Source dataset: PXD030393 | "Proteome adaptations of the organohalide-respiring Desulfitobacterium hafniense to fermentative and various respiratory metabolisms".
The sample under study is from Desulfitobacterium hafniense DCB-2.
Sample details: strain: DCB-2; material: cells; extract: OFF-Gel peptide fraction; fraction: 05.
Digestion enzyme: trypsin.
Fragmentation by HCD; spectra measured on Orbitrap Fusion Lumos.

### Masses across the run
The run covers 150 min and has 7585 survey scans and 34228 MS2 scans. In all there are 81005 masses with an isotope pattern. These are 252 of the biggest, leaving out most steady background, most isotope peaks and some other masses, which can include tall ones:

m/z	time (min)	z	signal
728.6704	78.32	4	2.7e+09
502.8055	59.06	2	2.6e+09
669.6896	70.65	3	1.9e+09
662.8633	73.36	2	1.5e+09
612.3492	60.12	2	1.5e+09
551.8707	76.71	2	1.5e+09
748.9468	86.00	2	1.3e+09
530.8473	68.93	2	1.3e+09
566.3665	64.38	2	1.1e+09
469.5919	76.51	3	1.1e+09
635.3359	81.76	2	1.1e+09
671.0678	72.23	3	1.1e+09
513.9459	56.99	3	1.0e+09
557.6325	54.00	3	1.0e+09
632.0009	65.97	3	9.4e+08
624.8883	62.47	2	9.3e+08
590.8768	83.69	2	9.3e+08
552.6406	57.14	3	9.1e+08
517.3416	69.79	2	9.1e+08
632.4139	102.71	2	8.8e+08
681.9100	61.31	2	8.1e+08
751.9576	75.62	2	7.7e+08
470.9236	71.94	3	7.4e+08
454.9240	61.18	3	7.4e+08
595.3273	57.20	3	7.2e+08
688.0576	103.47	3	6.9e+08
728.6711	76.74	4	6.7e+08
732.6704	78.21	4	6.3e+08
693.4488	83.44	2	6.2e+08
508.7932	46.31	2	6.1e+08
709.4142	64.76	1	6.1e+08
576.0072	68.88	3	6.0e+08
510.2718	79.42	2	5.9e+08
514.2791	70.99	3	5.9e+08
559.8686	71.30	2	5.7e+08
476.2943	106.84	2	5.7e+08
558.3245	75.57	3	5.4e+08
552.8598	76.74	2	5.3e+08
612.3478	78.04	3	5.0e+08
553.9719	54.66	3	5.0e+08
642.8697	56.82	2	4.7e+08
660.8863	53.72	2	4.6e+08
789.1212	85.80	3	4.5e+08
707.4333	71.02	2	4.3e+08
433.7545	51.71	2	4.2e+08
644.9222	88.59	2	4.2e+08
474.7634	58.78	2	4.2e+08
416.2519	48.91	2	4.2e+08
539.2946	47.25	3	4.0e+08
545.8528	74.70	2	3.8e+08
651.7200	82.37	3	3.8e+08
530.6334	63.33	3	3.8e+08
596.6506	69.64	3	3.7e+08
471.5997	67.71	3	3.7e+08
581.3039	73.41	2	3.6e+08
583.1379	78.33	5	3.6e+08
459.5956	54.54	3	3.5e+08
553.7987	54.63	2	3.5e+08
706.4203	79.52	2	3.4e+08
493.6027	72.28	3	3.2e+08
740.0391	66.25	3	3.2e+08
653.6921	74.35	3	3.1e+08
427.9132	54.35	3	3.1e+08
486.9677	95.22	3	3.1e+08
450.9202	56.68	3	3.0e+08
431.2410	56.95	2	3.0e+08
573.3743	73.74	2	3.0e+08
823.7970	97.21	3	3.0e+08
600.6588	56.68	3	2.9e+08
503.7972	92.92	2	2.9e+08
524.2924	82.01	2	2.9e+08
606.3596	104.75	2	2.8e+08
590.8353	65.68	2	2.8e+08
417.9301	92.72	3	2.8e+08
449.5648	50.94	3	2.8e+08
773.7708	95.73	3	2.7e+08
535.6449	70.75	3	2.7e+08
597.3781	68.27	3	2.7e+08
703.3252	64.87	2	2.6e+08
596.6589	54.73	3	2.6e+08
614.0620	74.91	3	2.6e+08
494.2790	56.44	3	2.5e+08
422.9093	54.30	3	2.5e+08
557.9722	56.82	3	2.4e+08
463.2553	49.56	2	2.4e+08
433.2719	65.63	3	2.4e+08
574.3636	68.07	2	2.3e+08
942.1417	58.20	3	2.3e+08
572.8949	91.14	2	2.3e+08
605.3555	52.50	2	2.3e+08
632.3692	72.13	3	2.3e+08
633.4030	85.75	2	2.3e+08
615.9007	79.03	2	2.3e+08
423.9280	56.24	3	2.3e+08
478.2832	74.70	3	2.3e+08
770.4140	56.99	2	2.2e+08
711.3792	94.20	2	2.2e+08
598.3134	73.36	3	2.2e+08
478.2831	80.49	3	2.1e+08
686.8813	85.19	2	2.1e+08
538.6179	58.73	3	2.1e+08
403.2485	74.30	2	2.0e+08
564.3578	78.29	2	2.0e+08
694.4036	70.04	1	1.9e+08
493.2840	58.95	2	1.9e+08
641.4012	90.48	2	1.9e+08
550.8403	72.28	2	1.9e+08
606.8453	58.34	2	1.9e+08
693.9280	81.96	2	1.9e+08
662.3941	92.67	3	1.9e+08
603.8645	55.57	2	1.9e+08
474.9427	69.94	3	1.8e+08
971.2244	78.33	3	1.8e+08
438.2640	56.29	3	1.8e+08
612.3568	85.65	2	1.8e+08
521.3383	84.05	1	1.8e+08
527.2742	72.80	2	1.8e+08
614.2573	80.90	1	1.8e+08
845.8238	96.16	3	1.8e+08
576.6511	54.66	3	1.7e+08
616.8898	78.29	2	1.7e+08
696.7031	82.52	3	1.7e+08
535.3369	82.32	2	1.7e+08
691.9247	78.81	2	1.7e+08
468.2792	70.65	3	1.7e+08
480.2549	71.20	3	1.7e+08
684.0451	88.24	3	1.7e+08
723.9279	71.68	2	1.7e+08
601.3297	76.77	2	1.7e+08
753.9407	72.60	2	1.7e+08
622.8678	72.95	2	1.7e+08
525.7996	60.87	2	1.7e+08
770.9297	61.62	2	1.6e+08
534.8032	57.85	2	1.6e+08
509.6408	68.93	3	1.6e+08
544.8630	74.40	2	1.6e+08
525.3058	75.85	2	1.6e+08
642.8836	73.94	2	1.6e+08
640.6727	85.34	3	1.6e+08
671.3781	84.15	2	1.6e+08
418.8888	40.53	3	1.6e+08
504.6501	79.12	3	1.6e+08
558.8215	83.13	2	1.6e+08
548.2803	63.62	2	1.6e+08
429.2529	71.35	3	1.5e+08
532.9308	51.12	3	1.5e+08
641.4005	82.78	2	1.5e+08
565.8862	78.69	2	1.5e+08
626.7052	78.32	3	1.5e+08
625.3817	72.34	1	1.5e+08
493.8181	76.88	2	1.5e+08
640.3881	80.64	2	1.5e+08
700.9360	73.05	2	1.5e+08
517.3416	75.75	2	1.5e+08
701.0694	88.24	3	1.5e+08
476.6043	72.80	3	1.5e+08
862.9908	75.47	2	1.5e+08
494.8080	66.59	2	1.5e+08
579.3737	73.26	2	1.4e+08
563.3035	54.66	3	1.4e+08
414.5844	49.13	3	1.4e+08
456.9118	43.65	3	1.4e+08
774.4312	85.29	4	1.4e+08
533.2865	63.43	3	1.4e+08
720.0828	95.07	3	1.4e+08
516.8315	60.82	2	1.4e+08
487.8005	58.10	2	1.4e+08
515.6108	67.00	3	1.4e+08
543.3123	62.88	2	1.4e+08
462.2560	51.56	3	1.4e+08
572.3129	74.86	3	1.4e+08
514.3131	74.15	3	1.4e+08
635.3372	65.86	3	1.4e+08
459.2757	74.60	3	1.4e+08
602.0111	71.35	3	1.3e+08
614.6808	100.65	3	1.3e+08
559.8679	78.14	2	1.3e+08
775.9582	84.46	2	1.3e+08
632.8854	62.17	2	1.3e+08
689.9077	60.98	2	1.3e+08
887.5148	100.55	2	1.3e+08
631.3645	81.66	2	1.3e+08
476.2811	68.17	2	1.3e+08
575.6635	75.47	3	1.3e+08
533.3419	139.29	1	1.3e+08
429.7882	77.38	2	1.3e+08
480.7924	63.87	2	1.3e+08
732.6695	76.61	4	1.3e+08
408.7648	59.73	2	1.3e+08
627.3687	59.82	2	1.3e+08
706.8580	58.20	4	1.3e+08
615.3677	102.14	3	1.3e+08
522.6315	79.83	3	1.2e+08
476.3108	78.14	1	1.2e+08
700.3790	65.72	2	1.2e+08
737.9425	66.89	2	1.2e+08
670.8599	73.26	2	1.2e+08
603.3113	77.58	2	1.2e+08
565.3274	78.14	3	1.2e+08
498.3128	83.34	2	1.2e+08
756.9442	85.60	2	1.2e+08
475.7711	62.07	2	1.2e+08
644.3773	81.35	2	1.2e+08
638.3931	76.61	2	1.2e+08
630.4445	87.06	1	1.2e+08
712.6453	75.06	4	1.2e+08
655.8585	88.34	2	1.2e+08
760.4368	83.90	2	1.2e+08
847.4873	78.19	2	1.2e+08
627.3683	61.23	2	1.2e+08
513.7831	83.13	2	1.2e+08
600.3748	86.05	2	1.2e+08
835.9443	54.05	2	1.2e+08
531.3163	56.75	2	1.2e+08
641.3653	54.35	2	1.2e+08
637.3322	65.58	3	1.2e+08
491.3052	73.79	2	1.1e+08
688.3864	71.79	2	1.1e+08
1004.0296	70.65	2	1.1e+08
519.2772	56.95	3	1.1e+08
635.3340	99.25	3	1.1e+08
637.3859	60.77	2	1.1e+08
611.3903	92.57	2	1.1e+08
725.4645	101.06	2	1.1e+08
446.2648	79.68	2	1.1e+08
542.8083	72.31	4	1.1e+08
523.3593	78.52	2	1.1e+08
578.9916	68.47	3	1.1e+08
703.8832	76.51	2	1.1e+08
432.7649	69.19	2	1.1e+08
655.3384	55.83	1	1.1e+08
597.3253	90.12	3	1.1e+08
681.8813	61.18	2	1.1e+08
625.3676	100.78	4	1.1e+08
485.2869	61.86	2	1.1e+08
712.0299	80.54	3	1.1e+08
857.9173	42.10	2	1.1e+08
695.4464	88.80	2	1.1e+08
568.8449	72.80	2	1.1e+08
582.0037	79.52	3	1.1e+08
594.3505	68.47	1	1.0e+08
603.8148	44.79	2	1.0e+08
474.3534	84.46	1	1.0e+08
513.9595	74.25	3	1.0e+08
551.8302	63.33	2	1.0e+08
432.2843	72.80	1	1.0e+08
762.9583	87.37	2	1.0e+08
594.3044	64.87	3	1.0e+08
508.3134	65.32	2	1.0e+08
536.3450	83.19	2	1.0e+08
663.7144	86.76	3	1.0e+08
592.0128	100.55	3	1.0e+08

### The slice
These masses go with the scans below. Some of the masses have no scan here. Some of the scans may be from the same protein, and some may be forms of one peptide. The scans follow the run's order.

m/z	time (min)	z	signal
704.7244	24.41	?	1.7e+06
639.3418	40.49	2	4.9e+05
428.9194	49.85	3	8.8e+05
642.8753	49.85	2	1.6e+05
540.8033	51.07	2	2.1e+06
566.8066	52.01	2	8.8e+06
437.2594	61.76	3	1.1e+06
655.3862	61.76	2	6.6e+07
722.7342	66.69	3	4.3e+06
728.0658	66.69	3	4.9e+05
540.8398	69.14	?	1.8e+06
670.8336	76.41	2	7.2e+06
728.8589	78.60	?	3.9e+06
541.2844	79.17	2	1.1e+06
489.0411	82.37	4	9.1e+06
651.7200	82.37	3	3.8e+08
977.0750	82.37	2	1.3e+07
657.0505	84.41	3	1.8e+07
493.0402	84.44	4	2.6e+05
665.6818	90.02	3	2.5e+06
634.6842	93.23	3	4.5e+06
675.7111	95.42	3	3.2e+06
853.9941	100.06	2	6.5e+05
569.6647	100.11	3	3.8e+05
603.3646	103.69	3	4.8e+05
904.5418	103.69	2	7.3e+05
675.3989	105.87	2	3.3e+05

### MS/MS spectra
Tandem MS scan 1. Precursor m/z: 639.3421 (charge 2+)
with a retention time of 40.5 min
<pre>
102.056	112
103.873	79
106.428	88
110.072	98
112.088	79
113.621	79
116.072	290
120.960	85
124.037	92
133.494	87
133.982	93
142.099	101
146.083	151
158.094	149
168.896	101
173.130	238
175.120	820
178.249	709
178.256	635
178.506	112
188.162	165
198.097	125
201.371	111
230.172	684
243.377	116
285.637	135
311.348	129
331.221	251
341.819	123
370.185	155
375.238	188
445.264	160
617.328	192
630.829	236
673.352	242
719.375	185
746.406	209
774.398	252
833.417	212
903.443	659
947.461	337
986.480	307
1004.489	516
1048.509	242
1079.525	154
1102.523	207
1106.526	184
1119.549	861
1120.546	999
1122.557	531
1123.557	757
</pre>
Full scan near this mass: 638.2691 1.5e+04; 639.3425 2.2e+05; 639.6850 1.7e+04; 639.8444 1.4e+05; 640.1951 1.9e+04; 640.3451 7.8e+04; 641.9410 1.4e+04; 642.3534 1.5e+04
Peak assignments: 175.120 is y1; 375.238 is y3; 719.375 is y7; 833.417 is y8; 947.461 is y9; 331.221 is b1; 445.264 is b2; 673.352 is b5; 774.398 is b6; 903.443 is b7; 1004.489 is b8; 158.094 is y1-NH3; 986.480 is b8-H2O; 746.406 is a6; 630.829 is parent-NH3++; 102.056 is imm(E); 112.088 is imm(R-NH3); 230.172 is intact tag
Putative peptide: [TMT6plex]-TNNGGTETVR
Estimated confidence: very strong
Source protein: GerMN domain-containing protein (Dhaf_0896, B8FY72)

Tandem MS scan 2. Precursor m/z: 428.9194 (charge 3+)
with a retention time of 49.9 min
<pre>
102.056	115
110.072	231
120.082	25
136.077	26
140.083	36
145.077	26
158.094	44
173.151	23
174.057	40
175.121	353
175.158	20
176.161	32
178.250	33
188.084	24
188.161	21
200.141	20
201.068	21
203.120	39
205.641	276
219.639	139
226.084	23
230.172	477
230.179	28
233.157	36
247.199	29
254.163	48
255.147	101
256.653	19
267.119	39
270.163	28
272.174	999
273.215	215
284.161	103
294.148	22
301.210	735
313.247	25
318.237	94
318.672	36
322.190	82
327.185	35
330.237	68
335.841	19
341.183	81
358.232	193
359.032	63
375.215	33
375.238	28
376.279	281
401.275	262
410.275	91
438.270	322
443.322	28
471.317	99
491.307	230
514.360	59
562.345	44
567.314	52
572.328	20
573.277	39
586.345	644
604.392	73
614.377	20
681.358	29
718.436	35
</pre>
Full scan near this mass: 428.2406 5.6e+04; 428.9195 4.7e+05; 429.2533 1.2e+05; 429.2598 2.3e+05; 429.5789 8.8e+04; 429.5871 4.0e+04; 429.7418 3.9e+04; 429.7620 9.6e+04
Peak assignments: 376.279 is y1; 491.307 is y2; 604.392 is y3; 718.436 is y4; 301.210 is b1; 438.270 is b2; 219.639 is b2++; 567.314 is b3; 284.161 is b3++; 681.358 is b4; 341.183 is b4++; 273.215 is a1; 410.275 is a2; 102.056 is imm(E); 110.072 is imm(H); 230.172 is intact tag
Putative peptide: [TMT6plex]-AHENLDK[TMT6plex]
Estimated confidence: very strong
Source protein: Peptidase M56 BlaR1 (Dhaf_0731, B8FW09)

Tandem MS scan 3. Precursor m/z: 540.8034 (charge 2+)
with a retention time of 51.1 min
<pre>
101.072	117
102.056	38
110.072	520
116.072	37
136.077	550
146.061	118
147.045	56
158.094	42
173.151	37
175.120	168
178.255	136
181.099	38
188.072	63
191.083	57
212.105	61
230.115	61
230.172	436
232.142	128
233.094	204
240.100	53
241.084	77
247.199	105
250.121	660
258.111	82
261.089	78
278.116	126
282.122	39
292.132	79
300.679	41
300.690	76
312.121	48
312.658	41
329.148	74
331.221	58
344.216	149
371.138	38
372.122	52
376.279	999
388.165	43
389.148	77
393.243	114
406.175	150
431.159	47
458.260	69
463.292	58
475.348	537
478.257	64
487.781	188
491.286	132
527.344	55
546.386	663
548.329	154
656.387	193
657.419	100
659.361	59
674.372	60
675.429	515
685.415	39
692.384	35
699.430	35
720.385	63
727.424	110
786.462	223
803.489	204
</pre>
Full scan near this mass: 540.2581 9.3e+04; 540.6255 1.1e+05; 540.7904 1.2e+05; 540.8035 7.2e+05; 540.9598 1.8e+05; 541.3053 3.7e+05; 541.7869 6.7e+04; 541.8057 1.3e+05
Peak assignments: 376.279 is y1; 475.348 is y2; 546.386 is y3; 675.429 is y4; 803.489 is y5; 278.116 is b2; 406.175 is b3; 657.419 is y4-H2O; 786.462 is y5-NH3; 393.243 is y5-H2O++; 261.089 is b2-NH3; 388.165 is b3-H2O; 389.148 is b3-NH3; 250.121 is a2; 230.115 is internal QE-CO; 240.100 is internal QE-H2O; 258.111 is internal QE; 292.132 is internal YQ; 329.148 is internal QEA; 101.072 is imm(Q); 102.056 is imm(E); 136.077 is imm(Y); 230.172 is intact tag
Putative peptide: NYQEAVK[TMT6plex]
Estimated confidence: very strong
Source protein: Large ribosomal subunit protein uL1 (rplA, B8G1V1)

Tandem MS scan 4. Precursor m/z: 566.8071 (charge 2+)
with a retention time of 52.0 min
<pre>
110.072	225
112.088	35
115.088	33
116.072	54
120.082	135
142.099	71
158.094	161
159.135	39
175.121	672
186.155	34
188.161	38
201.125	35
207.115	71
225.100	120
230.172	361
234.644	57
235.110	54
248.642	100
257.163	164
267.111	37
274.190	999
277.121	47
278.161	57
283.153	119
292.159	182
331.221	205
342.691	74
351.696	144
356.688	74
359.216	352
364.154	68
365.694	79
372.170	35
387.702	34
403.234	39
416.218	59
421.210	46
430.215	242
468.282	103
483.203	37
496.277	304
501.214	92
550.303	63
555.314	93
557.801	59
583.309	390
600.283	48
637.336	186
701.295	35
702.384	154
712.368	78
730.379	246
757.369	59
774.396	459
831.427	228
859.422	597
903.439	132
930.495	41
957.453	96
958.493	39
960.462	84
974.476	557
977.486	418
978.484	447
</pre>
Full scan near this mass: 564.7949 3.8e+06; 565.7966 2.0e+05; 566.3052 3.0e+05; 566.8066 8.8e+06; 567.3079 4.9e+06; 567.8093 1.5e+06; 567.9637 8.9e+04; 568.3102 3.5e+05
Peak assignments: 175.121 is y1; 274.190 is y2; 403.234 is y3; 550.303 is y4; 637.336 is y5; 774.396 is y6; 387.702 is y6++; 359.216 is b1; 496.277 is b2; 583.309 is b3; 730.379 is b4; 365.694 is b4++; 859.422 is b5; 430.215 is b5++; 958.493 is b6; 158.094 is y1-NH3; 257.163 is y2-NH3; 757.369 is y6-NH3; 712.368 is b4-H2O; 356.688 is b4-H2O++; 421.210 is b5-H2O++; 331.221 is a1; 468.282 is a2; 555.314 is a3; 702.384 is a4; 831.427 is a5; 930.495 is a6; 557.801 is parent-H2O++; 207.115 is internal SF-CO; 225.100 is internal HS; 235.110 is internal SF; 277.121 is internal FE; 364.154 is internal SFE; 372.170 is internal HSF; 501.214 is internal HSFE; 110.072 is imm(H); 112.088 is imm(R-NH3); 120.082 is imm(F); 230.172 is intact tag
Putative peptide: [TMT6plex]-EHSFEVR
Estimated confidence: very strong
Source protein: Arsenate reductase and related (Dhaf_2269, B8FST9)

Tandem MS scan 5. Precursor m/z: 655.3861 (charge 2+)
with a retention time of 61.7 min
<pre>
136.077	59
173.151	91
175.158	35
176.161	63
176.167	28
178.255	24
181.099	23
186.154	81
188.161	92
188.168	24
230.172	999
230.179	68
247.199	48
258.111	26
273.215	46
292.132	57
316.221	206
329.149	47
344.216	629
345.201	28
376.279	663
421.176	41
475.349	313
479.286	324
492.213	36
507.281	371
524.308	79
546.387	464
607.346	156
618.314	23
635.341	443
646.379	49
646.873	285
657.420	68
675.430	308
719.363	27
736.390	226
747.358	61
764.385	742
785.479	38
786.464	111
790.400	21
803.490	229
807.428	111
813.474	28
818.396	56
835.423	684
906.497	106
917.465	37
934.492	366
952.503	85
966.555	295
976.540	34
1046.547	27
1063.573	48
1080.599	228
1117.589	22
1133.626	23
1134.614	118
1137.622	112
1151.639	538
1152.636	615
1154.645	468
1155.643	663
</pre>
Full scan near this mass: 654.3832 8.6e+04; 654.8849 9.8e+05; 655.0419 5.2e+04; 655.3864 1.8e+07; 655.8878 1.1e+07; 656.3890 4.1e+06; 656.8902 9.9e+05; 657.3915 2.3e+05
Compared with scan 3, the neutral mass is about 229.17 Da heavier. Recurring here: scan 3's y1, y2, y3, y4 and y5. Shifted by that mass: scan 3's b2 to 507.281, b3 to 635.341.
Peak assignments: 376.279 is y1; 475.349 is y2; 546.387 is y3; 675.430 is y4; 803.490 is y5; 966.555 is y6; 344.216 is b1; 507.281 is b2; 635.341 is b3; 764.385 is b4; 835.423 is b5; 934.492 is b6; 657.420 is y4-H2O; 785.479 is y5-H2O; 786.464 is y5-NH3; 618.314 is b3-NH3; 747.358 is b4-NH3; 818.396 is b5-NH3; 917.465 is b6-NH3; 316.221 is a1; 479.286 is a2; 607.346 is a3; 736.390 is a4; 807.428 is a5; 906.497 is a6; 646.379 is parent-H2O++; 646.873 is parent-NH3++; 258.111 is internal QE; 292.132 is internal YQ; 329.149 is internal QEA; 421.176 is internal YQE; 492.213 is internal YQEA; 136.077 is imm(Y); 230.172 is intact tag
Putative peptide: [TMT6plex]-NYQEAVK[TMT6plex]
Estimated confidence: very strong
Source protein: Large ribosomal subunit protein uL1 (rplA, B8G1V1)

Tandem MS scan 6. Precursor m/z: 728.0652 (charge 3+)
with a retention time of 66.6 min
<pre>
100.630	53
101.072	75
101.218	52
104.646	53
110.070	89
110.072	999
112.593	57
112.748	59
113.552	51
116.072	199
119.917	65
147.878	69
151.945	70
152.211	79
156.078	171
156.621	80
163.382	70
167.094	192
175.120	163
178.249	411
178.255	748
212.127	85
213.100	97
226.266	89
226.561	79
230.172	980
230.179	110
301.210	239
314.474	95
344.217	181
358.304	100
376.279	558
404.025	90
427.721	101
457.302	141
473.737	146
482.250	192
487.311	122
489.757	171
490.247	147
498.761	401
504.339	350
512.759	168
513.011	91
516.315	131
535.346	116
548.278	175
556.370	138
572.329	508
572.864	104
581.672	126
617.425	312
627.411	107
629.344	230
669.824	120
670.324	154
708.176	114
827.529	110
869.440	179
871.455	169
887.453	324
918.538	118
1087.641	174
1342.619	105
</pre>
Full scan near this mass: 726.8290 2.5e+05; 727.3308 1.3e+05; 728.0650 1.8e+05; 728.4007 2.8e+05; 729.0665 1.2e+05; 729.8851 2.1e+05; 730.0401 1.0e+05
Peak assignments: 376.279 is y1; 504.339 is y2; 617.425 is y3; 1087.641 is y8; 457.302 is b2; 572.329 is b3; 871.455 is b6; 512.759 is b7++; 548.278 is b8++; 669.824 is b11++; 487.311 is y2-NH3; 827.529 is y5-NH3; 101.072 is imm(Q); 110.072 is imm(H); 230.172 is intact tag; 670.324 is b11++ M+1
Putative peptide: [TMT6plex]-INDQNGH[Oxidation]AAGDQVLQK[TMT6plex]
Estimated confidence: moderate
Source protein: Diguanylate cyclase (Dhaf_3467, B8FQ24), if the peptide is right

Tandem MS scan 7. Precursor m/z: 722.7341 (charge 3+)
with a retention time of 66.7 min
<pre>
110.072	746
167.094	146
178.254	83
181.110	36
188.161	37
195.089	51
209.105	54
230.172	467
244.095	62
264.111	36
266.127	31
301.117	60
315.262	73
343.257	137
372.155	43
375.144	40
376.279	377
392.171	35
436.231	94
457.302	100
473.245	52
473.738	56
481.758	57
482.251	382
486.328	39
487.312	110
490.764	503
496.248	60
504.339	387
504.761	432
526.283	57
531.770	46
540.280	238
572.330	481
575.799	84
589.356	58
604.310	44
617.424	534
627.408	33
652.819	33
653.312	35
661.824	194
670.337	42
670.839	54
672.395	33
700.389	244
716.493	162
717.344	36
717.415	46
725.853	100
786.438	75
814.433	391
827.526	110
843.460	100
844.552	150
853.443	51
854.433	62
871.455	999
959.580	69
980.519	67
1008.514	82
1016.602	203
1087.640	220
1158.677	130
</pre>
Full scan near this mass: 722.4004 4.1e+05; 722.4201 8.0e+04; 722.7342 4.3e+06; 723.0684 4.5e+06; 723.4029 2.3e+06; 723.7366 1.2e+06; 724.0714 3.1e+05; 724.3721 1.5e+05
Peak assignments: 376.279 is y1; 504.339 is y2; 617.424 is y3; 716.493 is y4; 844.552 is y5; 959.580 is y6; 1016.602 is y7; 1087.640 is y8; 1158.677 is y9; 343.257 is b1; 457.302 is b2; 572.330 is b3; 700.389 is b4; 814.433 is b5; 871.455 is b6; 1008.514 is b7; 504.761 is b7++; 540.280 is b8++; 575.799 is b9++; 604.310 is b10++; 661.824 is b11++; 725.853 is b12++; 486.328 is y2-H2O; 487.312 is y2-NH3; 827.526 is y5-NH3; 853.443 is b6-H2O; 854.433 is b6-NH3; 496.248 is b7-NH3++; 531.770 is b8-NH3++; 652.819 is b11-H2O++; 653.312 is b11-NH3++; 717.344 is b12-NH3++; 315.262 is a1; 672.395 is a4; 786.438 is a5; 843.460 is a6; 980.519 is a7; 167.094 is internal GH-CO; 181.110 is internal HA-CO; 195.089 is internal GH; 209.105 is internal HA; 244.095 is internal DQ; 266.127 is internal GHA; 301.117 is internal GDQ; 372.155 is internal AGDQ; 110.072 is imm(H); 230.172 is intact tag
Putative peptide: [TMT6plex]-INDQNGHAAGDQVLQK[TMT6plex]
Estimated confidence: very strong
Source protein: Diguanylate cyclase (Dhaf_3467, B8FQ24)

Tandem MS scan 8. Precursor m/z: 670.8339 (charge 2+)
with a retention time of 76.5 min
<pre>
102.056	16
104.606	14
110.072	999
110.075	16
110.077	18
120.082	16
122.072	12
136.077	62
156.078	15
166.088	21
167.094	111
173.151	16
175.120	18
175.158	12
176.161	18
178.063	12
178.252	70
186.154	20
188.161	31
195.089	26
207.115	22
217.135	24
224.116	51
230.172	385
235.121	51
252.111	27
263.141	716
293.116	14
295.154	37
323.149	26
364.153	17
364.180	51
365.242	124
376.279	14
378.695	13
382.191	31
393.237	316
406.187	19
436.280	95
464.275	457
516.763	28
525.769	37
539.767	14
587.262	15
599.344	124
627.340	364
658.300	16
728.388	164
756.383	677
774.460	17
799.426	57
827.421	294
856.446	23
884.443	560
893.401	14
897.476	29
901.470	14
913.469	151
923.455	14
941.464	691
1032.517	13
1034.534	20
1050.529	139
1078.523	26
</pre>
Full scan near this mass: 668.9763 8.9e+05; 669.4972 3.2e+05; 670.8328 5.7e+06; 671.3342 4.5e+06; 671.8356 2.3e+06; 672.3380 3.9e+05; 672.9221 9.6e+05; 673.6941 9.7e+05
Peak assignments: 166.088 is y1; 263.141 is y2; 393.237 is b1; 464.275 is b2; 627.340 is b3; 756.383 is b4; 827.421 is b5; 884.443 is b6; 941.464 is b7; 1078.523 is b8; 539.767 is b8++; 382.191 is y3-H2O; 923.455 is b7-H2O; 365.242 is a1; 436.280 is a2; 599.344 is a3; 728.388 is a4; 799.426 is a5; 856.446 is a6; 913.469 is a7; 1050.529 is a8; 167.094 is internal GH-CO; 195.089 is internal GH; 235.121 is internal HP; 252.111 is internal GGH; 293.116 is internal YE; 323.149 is internal AGGH; 364.153 is internal AYE; 102.056 is imm(E); 110.072 is imm(H); 120.082 is imm(F); 136.077 is imm(Y); 230.172 is intact tag
Putative peptide: [TMT6plex]-YAYEAGGHPF
Estimated confidence: very strong
Source protein: Putative aminopeptidase (Dhaf_2391, B8FTI6)

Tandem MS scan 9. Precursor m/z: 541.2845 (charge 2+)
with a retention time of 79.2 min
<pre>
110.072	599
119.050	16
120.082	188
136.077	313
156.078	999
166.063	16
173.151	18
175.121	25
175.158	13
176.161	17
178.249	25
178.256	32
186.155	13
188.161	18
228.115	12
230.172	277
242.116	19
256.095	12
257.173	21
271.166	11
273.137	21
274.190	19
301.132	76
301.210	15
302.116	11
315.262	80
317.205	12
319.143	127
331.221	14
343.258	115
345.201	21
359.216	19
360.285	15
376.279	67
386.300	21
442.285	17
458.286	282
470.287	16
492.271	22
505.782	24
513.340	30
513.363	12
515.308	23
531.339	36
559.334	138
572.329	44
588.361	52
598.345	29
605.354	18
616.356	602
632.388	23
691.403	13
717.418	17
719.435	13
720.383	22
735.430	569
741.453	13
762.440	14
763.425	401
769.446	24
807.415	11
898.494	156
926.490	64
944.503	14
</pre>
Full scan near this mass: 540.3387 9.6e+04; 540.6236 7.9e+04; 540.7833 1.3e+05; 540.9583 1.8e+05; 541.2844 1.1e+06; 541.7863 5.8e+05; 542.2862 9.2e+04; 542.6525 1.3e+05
Peak assignments: 156.078 is y1; 319.143 is y2; 343.258 is b1; 458.286 is b2; 559.334 is b3; 616.356 is b4; 763.425 is b5; 926.490 is b6; 301.132 is y2-H2O; 598.345 is b4-H2O; 315.262 is a1; 531.339 is a3; 588.361 is a4; 735.430 is a5; 898.494 is a6; 110.072 is imm(H); 120.082 is imm(F); 136.077 is imm(Y); 230.172 is intact tag
Putative peptide: [TMT6plex]-LDTGFYH
Estimated confidence: very strong
Source protein: Diguanylate cyclase (Dhaf_3467, B8FQ24)

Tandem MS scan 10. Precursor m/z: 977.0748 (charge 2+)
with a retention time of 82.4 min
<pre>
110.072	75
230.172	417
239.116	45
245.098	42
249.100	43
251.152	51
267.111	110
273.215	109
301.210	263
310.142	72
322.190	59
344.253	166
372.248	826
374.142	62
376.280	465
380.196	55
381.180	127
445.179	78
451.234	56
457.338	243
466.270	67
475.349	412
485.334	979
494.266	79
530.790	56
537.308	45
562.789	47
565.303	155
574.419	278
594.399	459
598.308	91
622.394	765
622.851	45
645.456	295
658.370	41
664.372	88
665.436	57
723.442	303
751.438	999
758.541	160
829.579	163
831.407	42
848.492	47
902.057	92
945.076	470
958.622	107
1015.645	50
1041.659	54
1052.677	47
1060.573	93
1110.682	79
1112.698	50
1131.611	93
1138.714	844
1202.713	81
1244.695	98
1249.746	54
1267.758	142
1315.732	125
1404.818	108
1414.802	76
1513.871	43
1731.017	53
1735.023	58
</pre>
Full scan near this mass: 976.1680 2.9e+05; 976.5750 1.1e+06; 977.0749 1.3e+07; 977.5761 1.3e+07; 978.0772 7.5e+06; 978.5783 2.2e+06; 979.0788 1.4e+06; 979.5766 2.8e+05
Peak assignments: 376.280 is y1; 475.349 is y2; 574.419 is y3; 645.456 is y4; 758.541 is y5; 829.579 is y6; 958.622 is y7; 1202.713 is y9; 301.210 is b1; 372.248 is b2; 485.334 is b3; 622.394 is b4; 751.438 is b5; 848.492 is b6; 562.789 is b8++; 598.308 is b9++; 1041.659 is y8-CH4SO; 1138.714 is y9-CH4SO; 1267.758 is y10-CH4SO; 1404.818 is y11-CH4SO; 1060.573 is b8-CH4SO; 1131.611 is b9-CH4SO; 1244.695 is b10-CH4SO; 1315.732 is b11-CH4SO; 1414.802 is b12-CH4SO; 1513.871 is b13-CH4SO; 273.215 is a1; 344.253 is a2; 457.338 is a3; 594.399 is a4; 723.442 is a5; 945.076 is parent-CH4SO++; 239.116 is internal HE-CO; 245.098 is internal PM[Oxidation]; 249.100 is internal HE-H2O; 251.152 is internal LH; 267.111 is internal HE; 322.190 is internal ALH; 374.142 is internal EPM[Oxidation]; 380.196 is internal LHE; 445.179 is internal PM[Oxidation]EA; 451.234 is internal ALHE; 110.072 is imm(H); 230.172 is intact tag
Putative peptide: [TMT6plex]-AALHEPM[Oxidation]EALAVVK[TMT6plex]
Estimated confidence: very strong
Source protein: Large ribosomal subunit protein uL1 (rplA, B8G1V1)

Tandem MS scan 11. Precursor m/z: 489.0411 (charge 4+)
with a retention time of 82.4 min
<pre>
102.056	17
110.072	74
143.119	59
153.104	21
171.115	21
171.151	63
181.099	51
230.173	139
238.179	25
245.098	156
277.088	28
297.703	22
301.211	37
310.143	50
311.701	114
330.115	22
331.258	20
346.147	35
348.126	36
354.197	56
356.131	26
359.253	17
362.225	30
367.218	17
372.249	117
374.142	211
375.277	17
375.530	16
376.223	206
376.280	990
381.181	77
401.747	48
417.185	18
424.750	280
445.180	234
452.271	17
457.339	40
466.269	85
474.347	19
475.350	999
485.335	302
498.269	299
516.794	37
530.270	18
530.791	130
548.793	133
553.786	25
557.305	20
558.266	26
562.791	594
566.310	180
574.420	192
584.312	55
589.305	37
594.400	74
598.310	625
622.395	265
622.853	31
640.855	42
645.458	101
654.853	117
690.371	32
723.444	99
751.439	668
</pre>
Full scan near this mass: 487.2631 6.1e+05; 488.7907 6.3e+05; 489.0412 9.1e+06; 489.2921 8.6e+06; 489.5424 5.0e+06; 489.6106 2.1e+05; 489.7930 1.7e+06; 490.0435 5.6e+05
Same neutral mass as scan 10, at another charge and at about the same time. The peaks in common include scan 10's b4, b5, b8++, b9++, y1, y2, y3 and y4.
Peak assignments: 376.280 is y1; 475.350 is y2; 238.179 is y2++; 574.420 is y3; 645.458 is y4; 301.211 is b1; 372.249 is b2; 485.335 is b3; 622.395 is b4; 311.701 is b4++; 751.439 is b5; 376.223 is b5++; 424.750 is b6++; 498.269 is b7++; 562.791 is b8++; 598.310 is b9++; 654.853 is b10++; 690.371 is b11++; 359.253 is y1-NH3; 367.218 is b5-H2O++; 553.786 is b8-H2O++; 589.305 is b9-H2O++; 457.339 is a3; 594.400 is a4; 723.444 is a5; 143.119 is internal AV-CO; 171.115 is internal AV; 245.098 is internal PM[Oxidation]; 277.088 is internal M[Oxidation]E; 330.115 is internal M[Oxidation]EA-H2O; 348.126 is internal M[Oxidation]EA; 356.131 is internal EPM[Oxidation]-H2O; 374.142 is internal EPM[Oxidation]; 445.180 is internal PM[Oxidation]EA; 558.266 is internal PM[Oxidation]EAL; 102.056 is imm(E); 110.072 is imm(H); 230.173 is intact tag
Putative peptide: [TMT6plex]-AALHEPM[Oxidation]EALAVVK[TMT6plex]
Estimated confidence: very strong
Source protein: Large ribosomal subunit protein uL1 (rplA, B8G1V1)

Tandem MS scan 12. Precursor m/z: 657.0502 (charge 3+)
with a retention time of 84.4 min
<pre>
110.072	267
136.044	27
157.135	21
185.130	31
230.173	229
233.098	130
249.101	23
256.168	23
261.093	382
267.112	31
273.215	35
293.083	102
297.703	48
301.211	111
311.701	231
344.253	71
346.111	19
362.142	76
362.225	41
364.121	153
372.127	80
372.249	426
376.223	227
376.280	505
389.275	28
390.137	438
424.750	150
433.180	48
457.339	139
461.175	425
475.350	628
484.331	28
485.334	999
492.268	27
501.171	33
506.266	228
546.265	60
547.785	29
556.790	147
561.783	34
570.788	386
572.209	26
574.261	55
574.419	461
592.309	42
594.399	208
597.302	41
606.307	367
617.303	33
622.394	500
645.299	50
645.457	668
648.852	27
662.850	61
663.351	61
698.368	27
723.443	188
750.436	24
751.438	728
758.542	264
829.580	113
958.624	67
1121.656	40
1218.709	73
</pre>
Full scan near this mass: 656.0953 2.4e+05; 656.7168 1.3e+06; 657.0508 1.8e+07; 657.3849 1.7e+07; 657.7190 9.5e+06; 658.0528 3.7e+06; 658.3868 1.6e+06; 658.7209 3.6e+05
Against scan 11, this peptide measures about 15.99 Da heavier. Recurring here: that scan's b4++, b5, b5++, b6++, y1, y2, y3 and y4. Moved by the same mass, divided by the ion's charge: that scan's b7++ to 506.266, b8++ to 570.788, b9++ to 606.307, b10++ to 662.850, b11++ to 698.368.
Peak assignments: 376.280 is y1; 475.350 is y2; 574.419 is y3; 645.457 is y4; 758.542 is y5; 829.580 is y6; 958.624 is y7; 1121.656 is y8; 1218.709 is y9; 301.211 is b1; 372.249 is b2; 485.334 is b3; 622.394 is b4; 311.701 is b4++; 751.438 is b5; 376.223 is b5++; 424.750 is b6++; 506.266 is b7++; 570.788 is b8++; 606.307 is b9++; 662.850 is b10++; 698.368 is b11++; 561.783 is b8-H2O++; 597.302 is b9-H2O++; 273.215 is a1; 344.253 is a2; 457.339 is a3; 594.399 is a4; 723.443 is a5; 157.135 is internal AL-CO; 185.130 is internal AL; 233.098 is internal PM[Dioxidation]-CO; 249.101 is internal HE-H2O; 256.168 is internal ALA; 261.093 is internal PM[Dioxidation]; 267.112 is internal HE; 293.083 is internal M[Dioxidation]E; 346.111 is internal M[Dioxidation]EA-H2O; 364.121 is internal M[Dioxidation]EA; 372.127 is internal EPM[Dioxidation]-H2O; 390.137 is internal EPM[Dioxidation]; 461.175 is internal PM[Dioxidation]EA; 574.261 is internal PM[Dioxidation]EAL; 645.299 is internal PM[Dioxidation]EALA; 110.072 is imm(H); 230.173 is intact tag; 663.351 is b10++ M+1
Putative peptide: [TMT6plex]-AALHEPM[Dioxidation]EALAVVK[TMT6plex]
Estimated confidence: strong
Source protein: Large ribosomal subunit protein uL1 (rplA, B8G1V1)

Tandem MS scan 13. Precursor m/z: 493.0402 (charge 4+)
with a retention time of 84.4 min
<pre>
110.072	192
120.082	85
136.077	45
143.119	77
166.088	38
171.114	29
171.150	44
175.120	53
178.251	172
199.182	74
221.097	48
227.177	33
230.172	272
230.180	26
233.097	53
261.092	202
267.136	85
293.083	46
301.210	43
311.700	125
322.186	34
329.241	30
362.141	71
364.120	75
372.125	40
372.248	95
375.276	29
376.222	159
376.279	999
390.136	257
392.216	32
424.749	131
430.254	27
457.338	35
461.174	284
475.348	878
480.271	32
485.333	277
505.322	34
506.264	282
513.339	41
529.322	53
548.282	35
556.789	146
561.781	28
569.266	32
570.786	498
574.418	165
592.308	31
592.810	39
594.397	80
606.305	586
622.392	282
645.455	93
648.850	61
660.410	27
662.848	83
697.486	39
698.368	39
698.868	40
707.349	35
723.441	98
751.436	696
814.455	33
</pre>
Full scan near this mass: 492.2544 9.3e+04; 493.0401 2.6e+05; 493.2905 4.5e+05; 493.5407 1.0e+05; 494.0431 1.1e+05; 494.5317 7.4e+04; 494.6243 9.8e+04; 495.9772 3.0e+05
Same neutral mass as scan 12, at another charge and at about the same time. Recurring here: that scan's b8++, b9++, b10++, b11++, y1, y2, y3 and y4.
Peak assignments: 376.279 is y1; 475.348 is y2; 574.418 is y3; 645.455 is y4; 301.210 is b1; 372.248 is b2; 485.333 is b3; 622.392 is b4; 311.700 is b4++; 751.436 is b5; 376.222 is b5++; 424.749 is b6++; 506.264 is b7++; 570.786 is b8++; 606.305 is b9++; 662.848 is b10++; 698.368 is b11++; 561.781 is b8-H2O++; 457.338 is a3; 594.397 is a4; 723.441 is a5; 143.119 is internal AV-CO; 171.114 is internal AV; 233.097 is internal PM[Dioxidation]-CO; 261.092 is internal PM[Dioxidation]; 293.083 is internal M[Dioxidation]E; 364.120 is internal M[Dioxidation]EA; 372.125 is internal EPM[Dioxidation]-H2O; 390.136 is internal EPM[Dioxidation]; 461.174 is internal PM[Dioxidation]EA; 110.072 is imm(H); 230.172 is intact tag; 698.868 is b11++ M+1
Putative peptide: [TMT6plex]-AALHEPM[Dioxidation]EALAVVK[TMT6plex]
Estimated confidence: strong
Source protein: Large ribosomal subunit protein uL1 (rplA, B8G1V1)

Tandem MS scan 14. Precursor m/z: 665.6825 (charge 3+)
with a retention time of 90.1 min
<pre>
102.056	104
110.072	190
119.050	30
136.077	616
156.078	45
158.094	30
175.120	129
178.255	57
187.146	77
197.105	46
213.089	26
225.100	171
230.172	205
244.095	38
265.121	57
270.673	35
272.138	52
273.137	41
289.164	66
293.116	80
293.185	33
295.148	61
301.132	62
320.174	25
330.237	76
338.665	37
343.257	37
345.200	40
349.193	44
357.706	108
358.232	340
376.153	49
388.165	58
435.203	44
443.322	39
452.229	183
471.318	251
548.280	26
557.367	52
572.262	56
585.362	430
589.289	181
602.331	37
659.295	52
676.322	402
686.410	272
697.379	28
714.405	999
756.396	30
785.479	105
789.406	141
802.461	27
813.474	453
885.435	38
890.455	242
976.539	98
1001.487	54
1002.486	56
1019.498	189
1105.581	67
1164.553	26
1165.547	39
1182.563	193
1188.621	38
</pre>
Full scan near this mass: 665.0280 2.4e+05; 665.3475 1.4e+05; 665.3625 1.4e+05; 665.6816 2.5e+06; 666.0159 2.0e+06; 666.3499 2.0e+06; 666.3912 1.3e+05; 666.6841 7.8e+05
Peak assignments: 175.120 is y1; 289.164 is y2; 452.229 is y3; 589.289 is y4; 295.148 is y4++; 676.322 is y5; 338.665 is y5++; 789.406 is y6; 890.455 is y7; 1019.498 is y8; 1182.563 is y9; 358.232 is b1; 471.318 is b2; 585.362 is b3; 714.405 is b4; 813.474 is b5; 976.539 is b6; 1105.581 is b7; 158.094 is y1-NH3; 272.138 is y2-NH3; 435.203 is y3-NH3; 572.262 is y4-NH3; 659.295 is y5-NH3; 1001.487 is y8-H2O; 1164.553 is y9-H2O; 1165.547 is y9-NH3; 697.379 is b4-NH3; 1188.621 is b8-H2O; 330.237 is a1; 443.322 is a2; 557.367 is a3; 686.410 is a4; 785.479 is a5; 197.105 is internal SH-CO; 225.100 is internal SH; 244.095 is internal NE; 265.121 is internal YE-CO; 273.137 is internal HY-CO; 293.116 is internal YE; 301.132 is internal HY; 388.165 is internal SHY; 102.056 is imm(E); 110.072 is imm(H); 136.077 is imm(Y); 230.172 is intact tag; 1002.486 is y8-H2O M+1
Putative peptide: [TMT6plex]-QLNEVYETISHYNR
Estimated confidence: very strong
Source protein: Putative transcriptional regulator (Dhaf_4703, B8FXU7)

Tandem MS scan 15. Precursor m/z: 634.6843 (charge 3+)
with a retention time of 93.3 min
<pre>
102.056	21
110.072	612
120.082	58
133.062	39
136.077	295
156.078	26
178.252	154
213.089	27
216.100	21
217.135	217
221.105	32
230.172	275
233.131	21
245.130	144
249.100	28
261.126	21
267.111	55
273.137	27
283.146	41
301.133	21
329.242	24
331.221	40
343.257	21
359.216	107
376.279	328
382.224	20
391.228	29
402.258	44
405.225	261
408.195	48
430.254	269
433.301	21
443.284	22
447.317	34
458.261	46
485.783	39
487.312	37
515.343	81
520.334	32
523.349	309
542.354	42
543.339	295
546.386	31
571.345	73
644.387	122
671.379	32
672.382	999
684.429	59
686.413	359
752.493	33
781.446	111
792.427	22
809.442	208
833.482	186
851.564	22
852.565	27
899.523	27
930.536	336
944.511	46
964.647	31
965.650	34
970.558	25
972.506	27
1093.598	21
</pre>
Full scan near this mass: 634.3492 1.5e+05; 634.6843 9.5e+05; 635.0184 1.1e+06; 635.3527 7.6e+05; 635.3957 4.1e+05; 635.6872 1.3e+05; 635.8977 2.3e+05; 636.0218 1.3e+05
Peak assignments: 376.279 is y1; 523.349 is y2; 686.413 is y3; 833.482 is y4; 930.536 is y5; 1093.598 is y6; 359.216 is b1; 430.254 is b2; 543.339 is b3; 672.382 is b4; 809.442 is b5; 405.225 is b5++; 972.506 is b6; 331.221 is a1; 402.258 is a2; 515.343 is a3; 644.387 is a4; 781.446 is a5; 944.511 is a6; 217.135 is internal PF-CO; 233.131 is internal YP-CO; 245.130 is internal PF; 249.100 is internal EH-H2O; 261.126 is internal YP; 267.111 is internal EH; 273.137 is internal HY-CO; 301.133 is internal HY; 408.195 is internal YPF; 102.056 is imm(E); 110.072 is imm(H); 120.082 is imm(F); 136.077 is imm(Y); 230.172 is intact tag
Putative peptide: [TMT6plex]-EAIEHYPFYFK[TMT6plex]
Estimated confidence: very strong
Source protein: Diguanylate cyclase (Dhaf_3467, B8FQ24)

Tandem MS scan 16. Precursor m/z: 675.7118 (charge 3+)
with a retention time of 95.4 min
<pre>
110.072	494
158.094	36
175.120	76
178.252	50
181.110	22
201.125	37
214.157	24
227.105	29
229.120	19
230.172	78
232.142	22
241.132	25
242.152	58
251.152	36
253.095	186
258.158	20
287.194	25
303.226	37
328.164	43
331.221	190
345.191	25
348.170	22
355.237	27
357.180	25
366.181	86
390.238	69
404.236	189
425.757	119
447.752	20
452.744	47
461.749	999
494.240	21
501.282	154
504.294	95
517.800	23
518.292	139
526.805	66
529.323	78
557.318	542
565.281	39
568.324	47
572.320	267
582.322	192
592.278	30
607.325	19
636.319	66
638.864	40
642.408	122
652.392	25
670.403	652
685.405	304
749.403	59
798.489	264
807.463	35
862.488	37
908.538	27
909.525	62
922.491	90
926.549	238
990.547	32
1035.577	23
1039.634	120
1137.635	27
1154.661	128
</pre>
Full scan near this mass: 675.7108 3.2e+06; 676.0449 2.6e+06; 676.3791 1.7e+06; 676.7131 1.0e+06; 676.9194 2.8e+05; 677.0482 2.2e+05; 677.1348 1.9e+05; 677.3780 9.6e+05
Peak assignments: 175.120 is y1; 565.281 is y5; 636.319 is y6; 749.403 is y7; 862.488 is y8; 990.547 is y9; 331.221 is b1; 557.318 is b3; 670.403 is b4; 807.463 is b5; 404.236 is b5++; 922.491 is b6; 461.749 is b6++; 1035.577 is b7; 518.292 is b7++; 582.322 is b8++; 638.864 is b9++; 158.094 is y1-NH3; 258.158 is y2-CH4SO; 345.191 is y3-CH4SO; 501.282 is y5-CH4SO; 572.320 is y6-CH4SO; 685.405 is y7-CH4SO; 798.489 is y8-CH4SO; 926.549 is y9-CH4SO; 1039.634 is y10-CH4SO; 1154.661 is y11-CH4SO; 652.392 is b4-H2O; 452.744 is b6-H2O++; 303.226 is a1; 529.323 is a3; 642.408 is a4; 201.125 is internal DI-CO; 214.157 is internal IQ-CO; 227.105 is internal PE; 229.120 is internal DI; 242.152 is internal IQ; 251.152 is internal LH; 253.095 is internal HD; 355.237 is internal IQL; 357.180 is internal DIQ; 366.181 is internal LHD; 494.240 is internal HDIQ; 592.278 is internal PELHD; 110.072 is imm(H); 230.172 is intact tag
Putative peptide: [TMT6plex]-TPELHDIQLLAGVSM[Oxidation]R
Estimated confidence: very strong
Source protein: Probable butyrate:acetyl-CoA coenzyme A-transferase (Dhaf_4529, B8FWN2)

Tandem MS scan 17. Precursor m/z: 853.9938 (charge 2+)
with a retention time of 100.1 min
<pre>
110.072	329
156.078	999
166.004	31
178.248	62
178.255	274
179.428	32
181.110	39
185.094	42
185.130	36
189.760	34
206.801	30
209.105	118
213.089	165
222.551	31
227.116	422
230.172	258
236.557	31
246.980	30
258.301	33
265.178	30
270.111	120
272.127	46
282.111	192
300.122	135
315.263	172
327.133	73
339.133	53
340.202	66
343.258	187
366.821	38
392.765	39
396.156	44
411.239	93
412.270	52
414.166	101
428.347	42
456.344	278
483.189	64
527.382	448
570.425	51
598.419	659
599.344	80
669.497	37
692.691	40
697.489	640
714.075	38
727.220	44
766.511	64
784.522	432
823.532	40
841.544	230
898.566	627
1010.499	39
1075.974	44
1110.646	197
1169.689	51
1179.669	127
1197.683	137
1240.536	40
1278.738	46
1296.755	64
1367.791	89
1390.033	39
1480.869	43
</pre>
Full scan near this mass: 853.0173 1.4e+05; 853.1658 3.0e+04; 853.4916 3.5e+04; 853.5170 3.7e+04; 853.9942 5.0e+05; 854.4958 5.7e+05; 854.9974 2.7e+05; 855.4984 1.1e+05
Peak assignments: 156.078 is y1; 227.116 is y2; 340.202 is y3; 411.239 is y4; 1010.499 is y11; 343.258 is b1; 456.344 is b2; 527.382 is b3; 598.419 is b4; 697.489 is b5; 784.522 is b6; 841.544 is b7; 898.566 is b8; 1110.646 is b10; 1197.683 is b11; 1296.755 is b12; 1367.791 is b13; 1480.869 is b14; 209.105 is y2-H2O; 766.511 is b6-H2O; 823.532 is b7-H2O; 1179.669 is b11-H2O; 1278.738 is b12-H2O; 315.263 is a1; 428.347 is a2; 570.425 is a4; 669.497 is a5; 1169.689 is a11; 185.094 is internal PD-CO; 185.130 is internal LA; 213.089 is internal PD; 270.111 is internal GPD; 282.111 is internal PDS-H2O; 300.122 is internal PDS; 327.133 is internal GGPD; 110.072 is imm(H); 230.172 is intact tag
Putative peptide: [TMT6plex]-ILAAVSGGPDSVALAH
Estimated confidence: very strong
Source protein: tRNA(Ile)-lysidine synthase (tilS, B8FZC9)

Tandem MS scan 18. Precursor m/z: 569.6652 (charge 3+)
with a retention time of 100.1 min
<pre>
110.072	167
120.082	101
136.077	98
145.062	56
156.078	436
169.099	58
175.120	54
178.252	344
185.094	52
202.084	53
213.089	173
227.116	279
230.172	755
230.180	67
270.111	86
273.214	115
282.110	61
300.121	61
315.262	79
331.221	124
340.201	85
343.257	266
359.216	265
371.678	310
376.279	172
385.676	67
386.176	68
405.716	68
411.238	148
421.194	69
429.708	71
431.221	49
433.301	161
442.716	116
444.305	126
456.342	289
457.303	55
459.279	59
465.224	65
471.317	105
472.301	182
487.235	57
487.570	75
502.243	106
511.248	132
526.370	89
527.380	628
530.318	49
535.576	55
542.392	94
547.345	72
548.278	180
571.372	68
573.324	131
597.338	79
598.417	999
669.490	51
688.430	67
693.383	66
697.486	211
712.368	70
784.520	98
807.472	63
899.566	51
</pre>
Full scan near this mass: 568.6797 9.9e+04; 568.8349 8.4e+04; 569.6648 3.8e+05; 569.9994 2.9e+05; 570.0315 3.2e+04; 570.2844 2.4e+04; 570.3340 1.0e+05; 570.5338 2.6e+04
The same neutral mass as scan 17, in a different charge state and at about the same time. Shared peaks include scan 17's b3, b4, b5, b6, y1, y2, y3 and y4.
Peak assignments: 156.078 is y1; 227.116 is y2; 340.201 is y3; 411.238 is y4; 597.338 is y6; 712.368 is y7; 343.257 is b1; 456.342 is b2; 527.380 is b3; 598.417 is b4; 697.486 is b5; 784.520 is b6; 315.262 is a1; 669.490 is a5; 145.062 is internal SG; 185.094 is internal PD-CO; 202.084 is internal SGG; 213.089 is internal PD; 270.111 is internal GPD; 282.110 is internal PDS-H2O; 300.121 is internal PDS; 110.072 is imm(H); 230.172 is intact tag
Putative peptide: [TMT6plex]-ILAAVSGGPDSVALAH
Estimated confidence: very strong
Source protein: tRNA(Ile)-lysidine synthase (tilS, B8FZC9)

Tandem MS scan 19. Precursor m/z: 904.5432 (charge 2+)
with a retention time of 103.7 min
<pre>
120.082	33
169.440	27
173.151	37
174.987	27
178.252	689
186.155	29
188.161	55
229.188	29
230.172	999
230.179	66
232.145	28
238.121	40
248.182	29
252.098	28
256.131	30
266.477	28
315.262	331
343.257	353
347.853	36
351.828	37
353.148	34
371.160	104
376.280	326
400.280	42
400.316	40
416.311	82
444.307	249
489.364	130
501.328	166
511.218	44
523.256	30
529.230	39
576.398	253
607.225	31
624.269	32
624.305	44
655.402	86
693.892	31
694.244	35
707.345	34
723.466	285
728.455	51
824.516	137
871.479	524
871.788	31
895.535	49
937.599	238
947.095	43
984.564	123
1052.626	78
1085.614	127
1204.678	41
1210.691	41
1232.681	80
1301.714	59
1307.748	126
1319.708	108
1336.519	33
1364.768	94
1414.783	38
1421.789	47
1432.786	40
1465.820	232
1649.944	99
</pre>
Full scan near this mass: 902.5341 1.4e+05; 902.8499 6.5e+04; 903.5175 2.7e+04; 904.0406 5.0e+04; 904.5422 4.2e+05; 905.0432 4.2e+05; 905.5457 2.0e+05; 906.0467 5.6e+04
Peak assignments: 376.280 is y1; 489.364 is y2; 576.398 is y3; 723.466 is y4; 824.516 is y5; 937.599 is y6; 1052.626 is y7; 1210.691 is y9; 1307.748 is y10; 1364.768 is y11; 1465.820 is y12; 343.257 is b1; 444.307 is b2; 501.328 is b3; 655.402 is b5; 871.479 is b7; 984.564 is b8; 1085.614 is b9; 1232.681 is b10; 1319.708 is b11; 1432.786 is b12; 1301.714 is b11-H2O; 1414.783 is b12-H2O; 315.262 is a1; 416.311 is a2; 895.535 is parent-H2O++; 238.121 is internal TGP-H2O; 256.131 is internal TGP; 371.160 is internal PGTD; 120.082 is imm(F); 230.172 is intact tag
Putative peptide: [TMT6plex]-ITGPGTDLTFSIK[TMT6plex]
Estimated confidence: very strong
Source protein: Putative aminopeptidase (Dhaf_2391, B8FTI6)

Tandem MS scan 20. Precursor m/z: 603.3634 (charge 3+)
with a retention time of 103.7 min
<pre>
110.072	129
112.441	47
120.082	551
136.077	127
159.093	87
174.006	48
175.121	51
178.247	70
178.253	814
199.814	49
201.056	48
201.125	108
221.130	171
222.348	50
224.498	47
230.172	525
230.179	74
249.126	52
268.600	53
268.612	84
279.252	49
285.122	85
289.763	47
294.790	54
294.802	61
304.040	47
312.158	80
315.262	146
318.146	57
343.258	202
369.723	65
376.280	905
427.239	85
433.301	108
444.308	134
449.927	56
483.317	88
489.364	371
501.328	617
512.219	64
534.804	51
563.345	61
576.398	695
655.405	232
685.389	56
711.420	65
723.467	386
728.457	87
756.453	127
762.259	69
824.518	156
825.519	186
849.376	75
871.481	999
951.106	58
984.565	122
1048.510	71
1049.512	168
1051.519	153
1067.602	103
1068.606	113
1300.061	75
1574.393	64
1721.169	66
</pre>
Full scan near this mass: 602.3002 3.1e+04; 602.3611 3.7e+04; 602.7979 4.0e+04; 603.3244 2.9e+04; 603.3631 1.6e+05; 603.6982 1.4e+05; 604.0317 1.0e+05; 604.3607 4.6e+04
Same neutral mass as scan 19, in a different charge state and at about the same time. The peaks in common include scan 19's b5, b7, b8, y1, y2, y3, y4 and y5.
Peak assignments: 376.280 is y1; 489.364 is y2; 576.398 is y3; 723.467 is y4; 824.518 is y5; 343.258 is b1; 444.308 is b2; 501.328 is b3; 655.405 is b5; 756.453 is b6; 871.481 is b7; 984.565 is b8; 483.317 is b3-H2O; 1067.602 is b9-H2O; 315.262 is a1; 728.457 is a6; 201.125 is internal SI; 221.130 is internal TF-CO; 249.126 is internal TF; 120.082 is imm(F); 230.172 is intact tag; 1068.606 is b9-H2O M+1
Putative peptide: [TMT6plex]-ITGPGTDLTFSIK[TMT6plex]
Estimated confidence: very strong
Source protein: Putative aminopeptidase (Dhaf_2391, B8FTI6)

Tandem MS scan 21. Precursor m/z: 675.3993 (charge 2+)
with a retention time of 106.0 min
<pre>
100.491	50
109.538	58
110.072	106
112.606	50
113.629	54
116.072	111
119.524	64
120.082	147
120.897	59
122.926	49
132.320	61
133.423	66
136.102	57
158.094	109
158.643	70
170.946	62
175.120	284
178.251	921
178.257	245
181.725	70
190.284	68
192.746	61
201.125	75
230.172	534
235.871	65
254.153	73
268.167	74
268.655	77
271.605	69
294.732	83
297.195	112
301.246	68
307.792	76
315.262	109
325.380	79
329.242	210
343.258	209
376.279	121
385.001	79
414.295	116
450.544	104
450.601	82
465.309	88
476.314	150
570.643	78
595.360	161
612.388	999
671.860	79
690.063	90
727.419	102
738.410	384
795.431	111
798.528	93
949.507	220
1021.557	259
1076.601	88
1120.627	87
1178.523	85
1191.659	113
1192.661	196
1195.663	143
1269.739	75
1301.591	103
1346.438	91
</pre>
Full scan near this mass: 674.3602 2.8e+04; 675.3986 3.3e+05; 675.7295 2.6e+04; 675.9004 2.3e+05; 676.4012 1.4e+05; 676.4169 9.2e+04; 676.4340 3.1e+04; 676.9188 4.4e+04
Peak assignments: 175.120 is y1; 612.388 is y6; 727.419 is y7; 1021.557 is y9; 329.242 is b1; 476.314 is b2; 738.410 is b4; 795.431 is b5; 949.507 is b7; 158.094 is y1-NH3; 595.360 is y6-NH3; 301.246 is a1; 268.167 is internal PGL; 120.082 is imm(F); 230.172 is intact tag
Putative peptide: [TMT6plex]-VFFDGPGLIR
Estimated confidence: very strong
Source protein: tRNA(Ile)-lysidine synthase (tilS, B8FZC9)

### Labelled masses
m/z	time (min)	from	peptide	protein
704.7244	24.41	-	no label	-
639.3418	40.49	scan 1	[TMT6plex]-TNNGGTETVR	GerMN domain-containing protein (B8FY72)
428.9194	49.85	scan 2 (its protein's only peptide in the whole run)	[TMT6plex]-AHENLDK[TMT6plex]	Peptidase M56 BlaR1 (B8FW09) (rests on one peptide)
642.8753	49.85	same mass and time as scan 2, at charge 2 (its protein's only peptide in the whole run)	[TMT6plex]-AHENLDK[TMT6plex]	Peptidase M56 BlaR1 (B8FW09) (rests on one peptide)
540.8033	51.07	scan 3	NYQEAVK[TMT6plex]	rplA
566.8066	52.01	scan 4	[TMT6plex]-EHSFEVR	Arsenate reductase and related (B8FST9)
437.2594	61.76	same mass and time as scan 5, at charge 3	[TMT6plex]-NYQEAVK[TMT6plex]	rplA
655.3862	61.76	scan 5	[TMT6plex]-NYQEAVK[TMT6plex]	rplA
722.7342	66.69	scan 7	[TMT6plex]-INDQNGHAAGDQVLQK[TMT6plex]	Diguanylate cyclase (B8FQ24)
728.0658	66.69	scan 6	[TMT6plex]-INDQNGH[Oxidation]AAGDQVLQK[TMT6plex] (uncertain)	Diguanylate cyclase (B8FQ24), if the peptide is right
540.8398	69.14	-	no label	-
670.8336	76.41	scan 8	[TMT6plex]-YAYEAGGHPF	Putative aminopeptidase (B8FTI6)
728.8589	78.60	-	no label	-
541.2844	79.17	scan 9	[TMT6plex]-LDTGFYH	Diguanylate cyclase (B8FQ24)
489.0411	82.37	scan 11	[TMT6plex]-AALHEPM[Oxidation]EALAVVK[TMT6plex]	rplA
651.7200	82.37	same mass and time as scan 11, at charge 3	[TMT6plex]-AALHEPM[Oxidation]EALAVVK[TMT6plex]	rplA
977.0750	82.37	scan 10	[TMT6plex]-AALHEPM[Oxidation]EALAVVK[TMT6plex]	rplA
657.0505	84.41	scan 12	[TMT6plex]-AALHEPM[Dioxidation]EALAVVK[TMT6plex]	rplA
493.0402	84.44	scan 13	[TMT6plex]-AALHEPM[Dioxidation]EALAVVK[TMT6plex]	rplA
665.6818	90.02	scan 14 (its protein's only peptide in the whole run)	[TMT6plex]-QLNEVYETISHYNR	Putative transcriptional regulator (B8FXU7) (rests on one peptide)
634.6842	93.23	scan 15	[TMT6plex]-EAIEHYPFYFK[TMT6plex]	Diguanylate cyclase (B8FQ24)
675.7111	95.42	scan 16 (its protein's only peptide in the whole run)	[TMT6plex]-TPELHDIQLLAGVSM[Oxidation]R	Probable butyrate:acetyl-CoA coenzyme A-transferase (B8FWN2) (rests on one peptide)
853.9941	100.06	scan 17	[TMT6plex]-ILAAVSGGPDSVALAH	tilS
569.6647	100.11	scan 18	[TMT6plex]-ILAAVSGGPDSVALAH	tilS
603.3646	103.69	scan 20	[TMT6plex]-ITGPGTDLTFSIK[TMT6plex]	Putative aminopeptidase (B8FTI6)
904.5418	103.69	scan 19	[TMT6plex]-ITGPGTDLTFSIK[TMT6plex]	Putative aminopeptidase (B8FTI6)
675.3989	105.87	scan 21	[TMT6plex]-VFFDGPGLIR	tilS

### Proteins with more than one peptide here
- Scans 3, 5, 10, 11, 12 and 13: 2 peptides of Large ribosomal subunit protein uL1 (rplA, B8G1V1). These scans cover residues 7-13 and 18-31 of its 230 residues.
- Scans 7, 9 and 15: 3 peptides of Diguanylate cyclase (Dhaf_3467, B8FQ24). These scans cover residues 53-59, 167-182 and 227-237 of its 284 residues. Scan 6 may belong here too.
- Scans 8, 19 and 20: 2 peptides of Putative aminopeptidase (Dhaf_2391, B8FTI6). These scans cover residues 44-53 and 187-199 of its 370 residues.
- Scans 17, 18 and 21: 2 peptides of tRNA(Ile)-lysidine synthase (tilS, B8FZC9). These scans cover residues 20-35 and 384-393 of its 472 residues.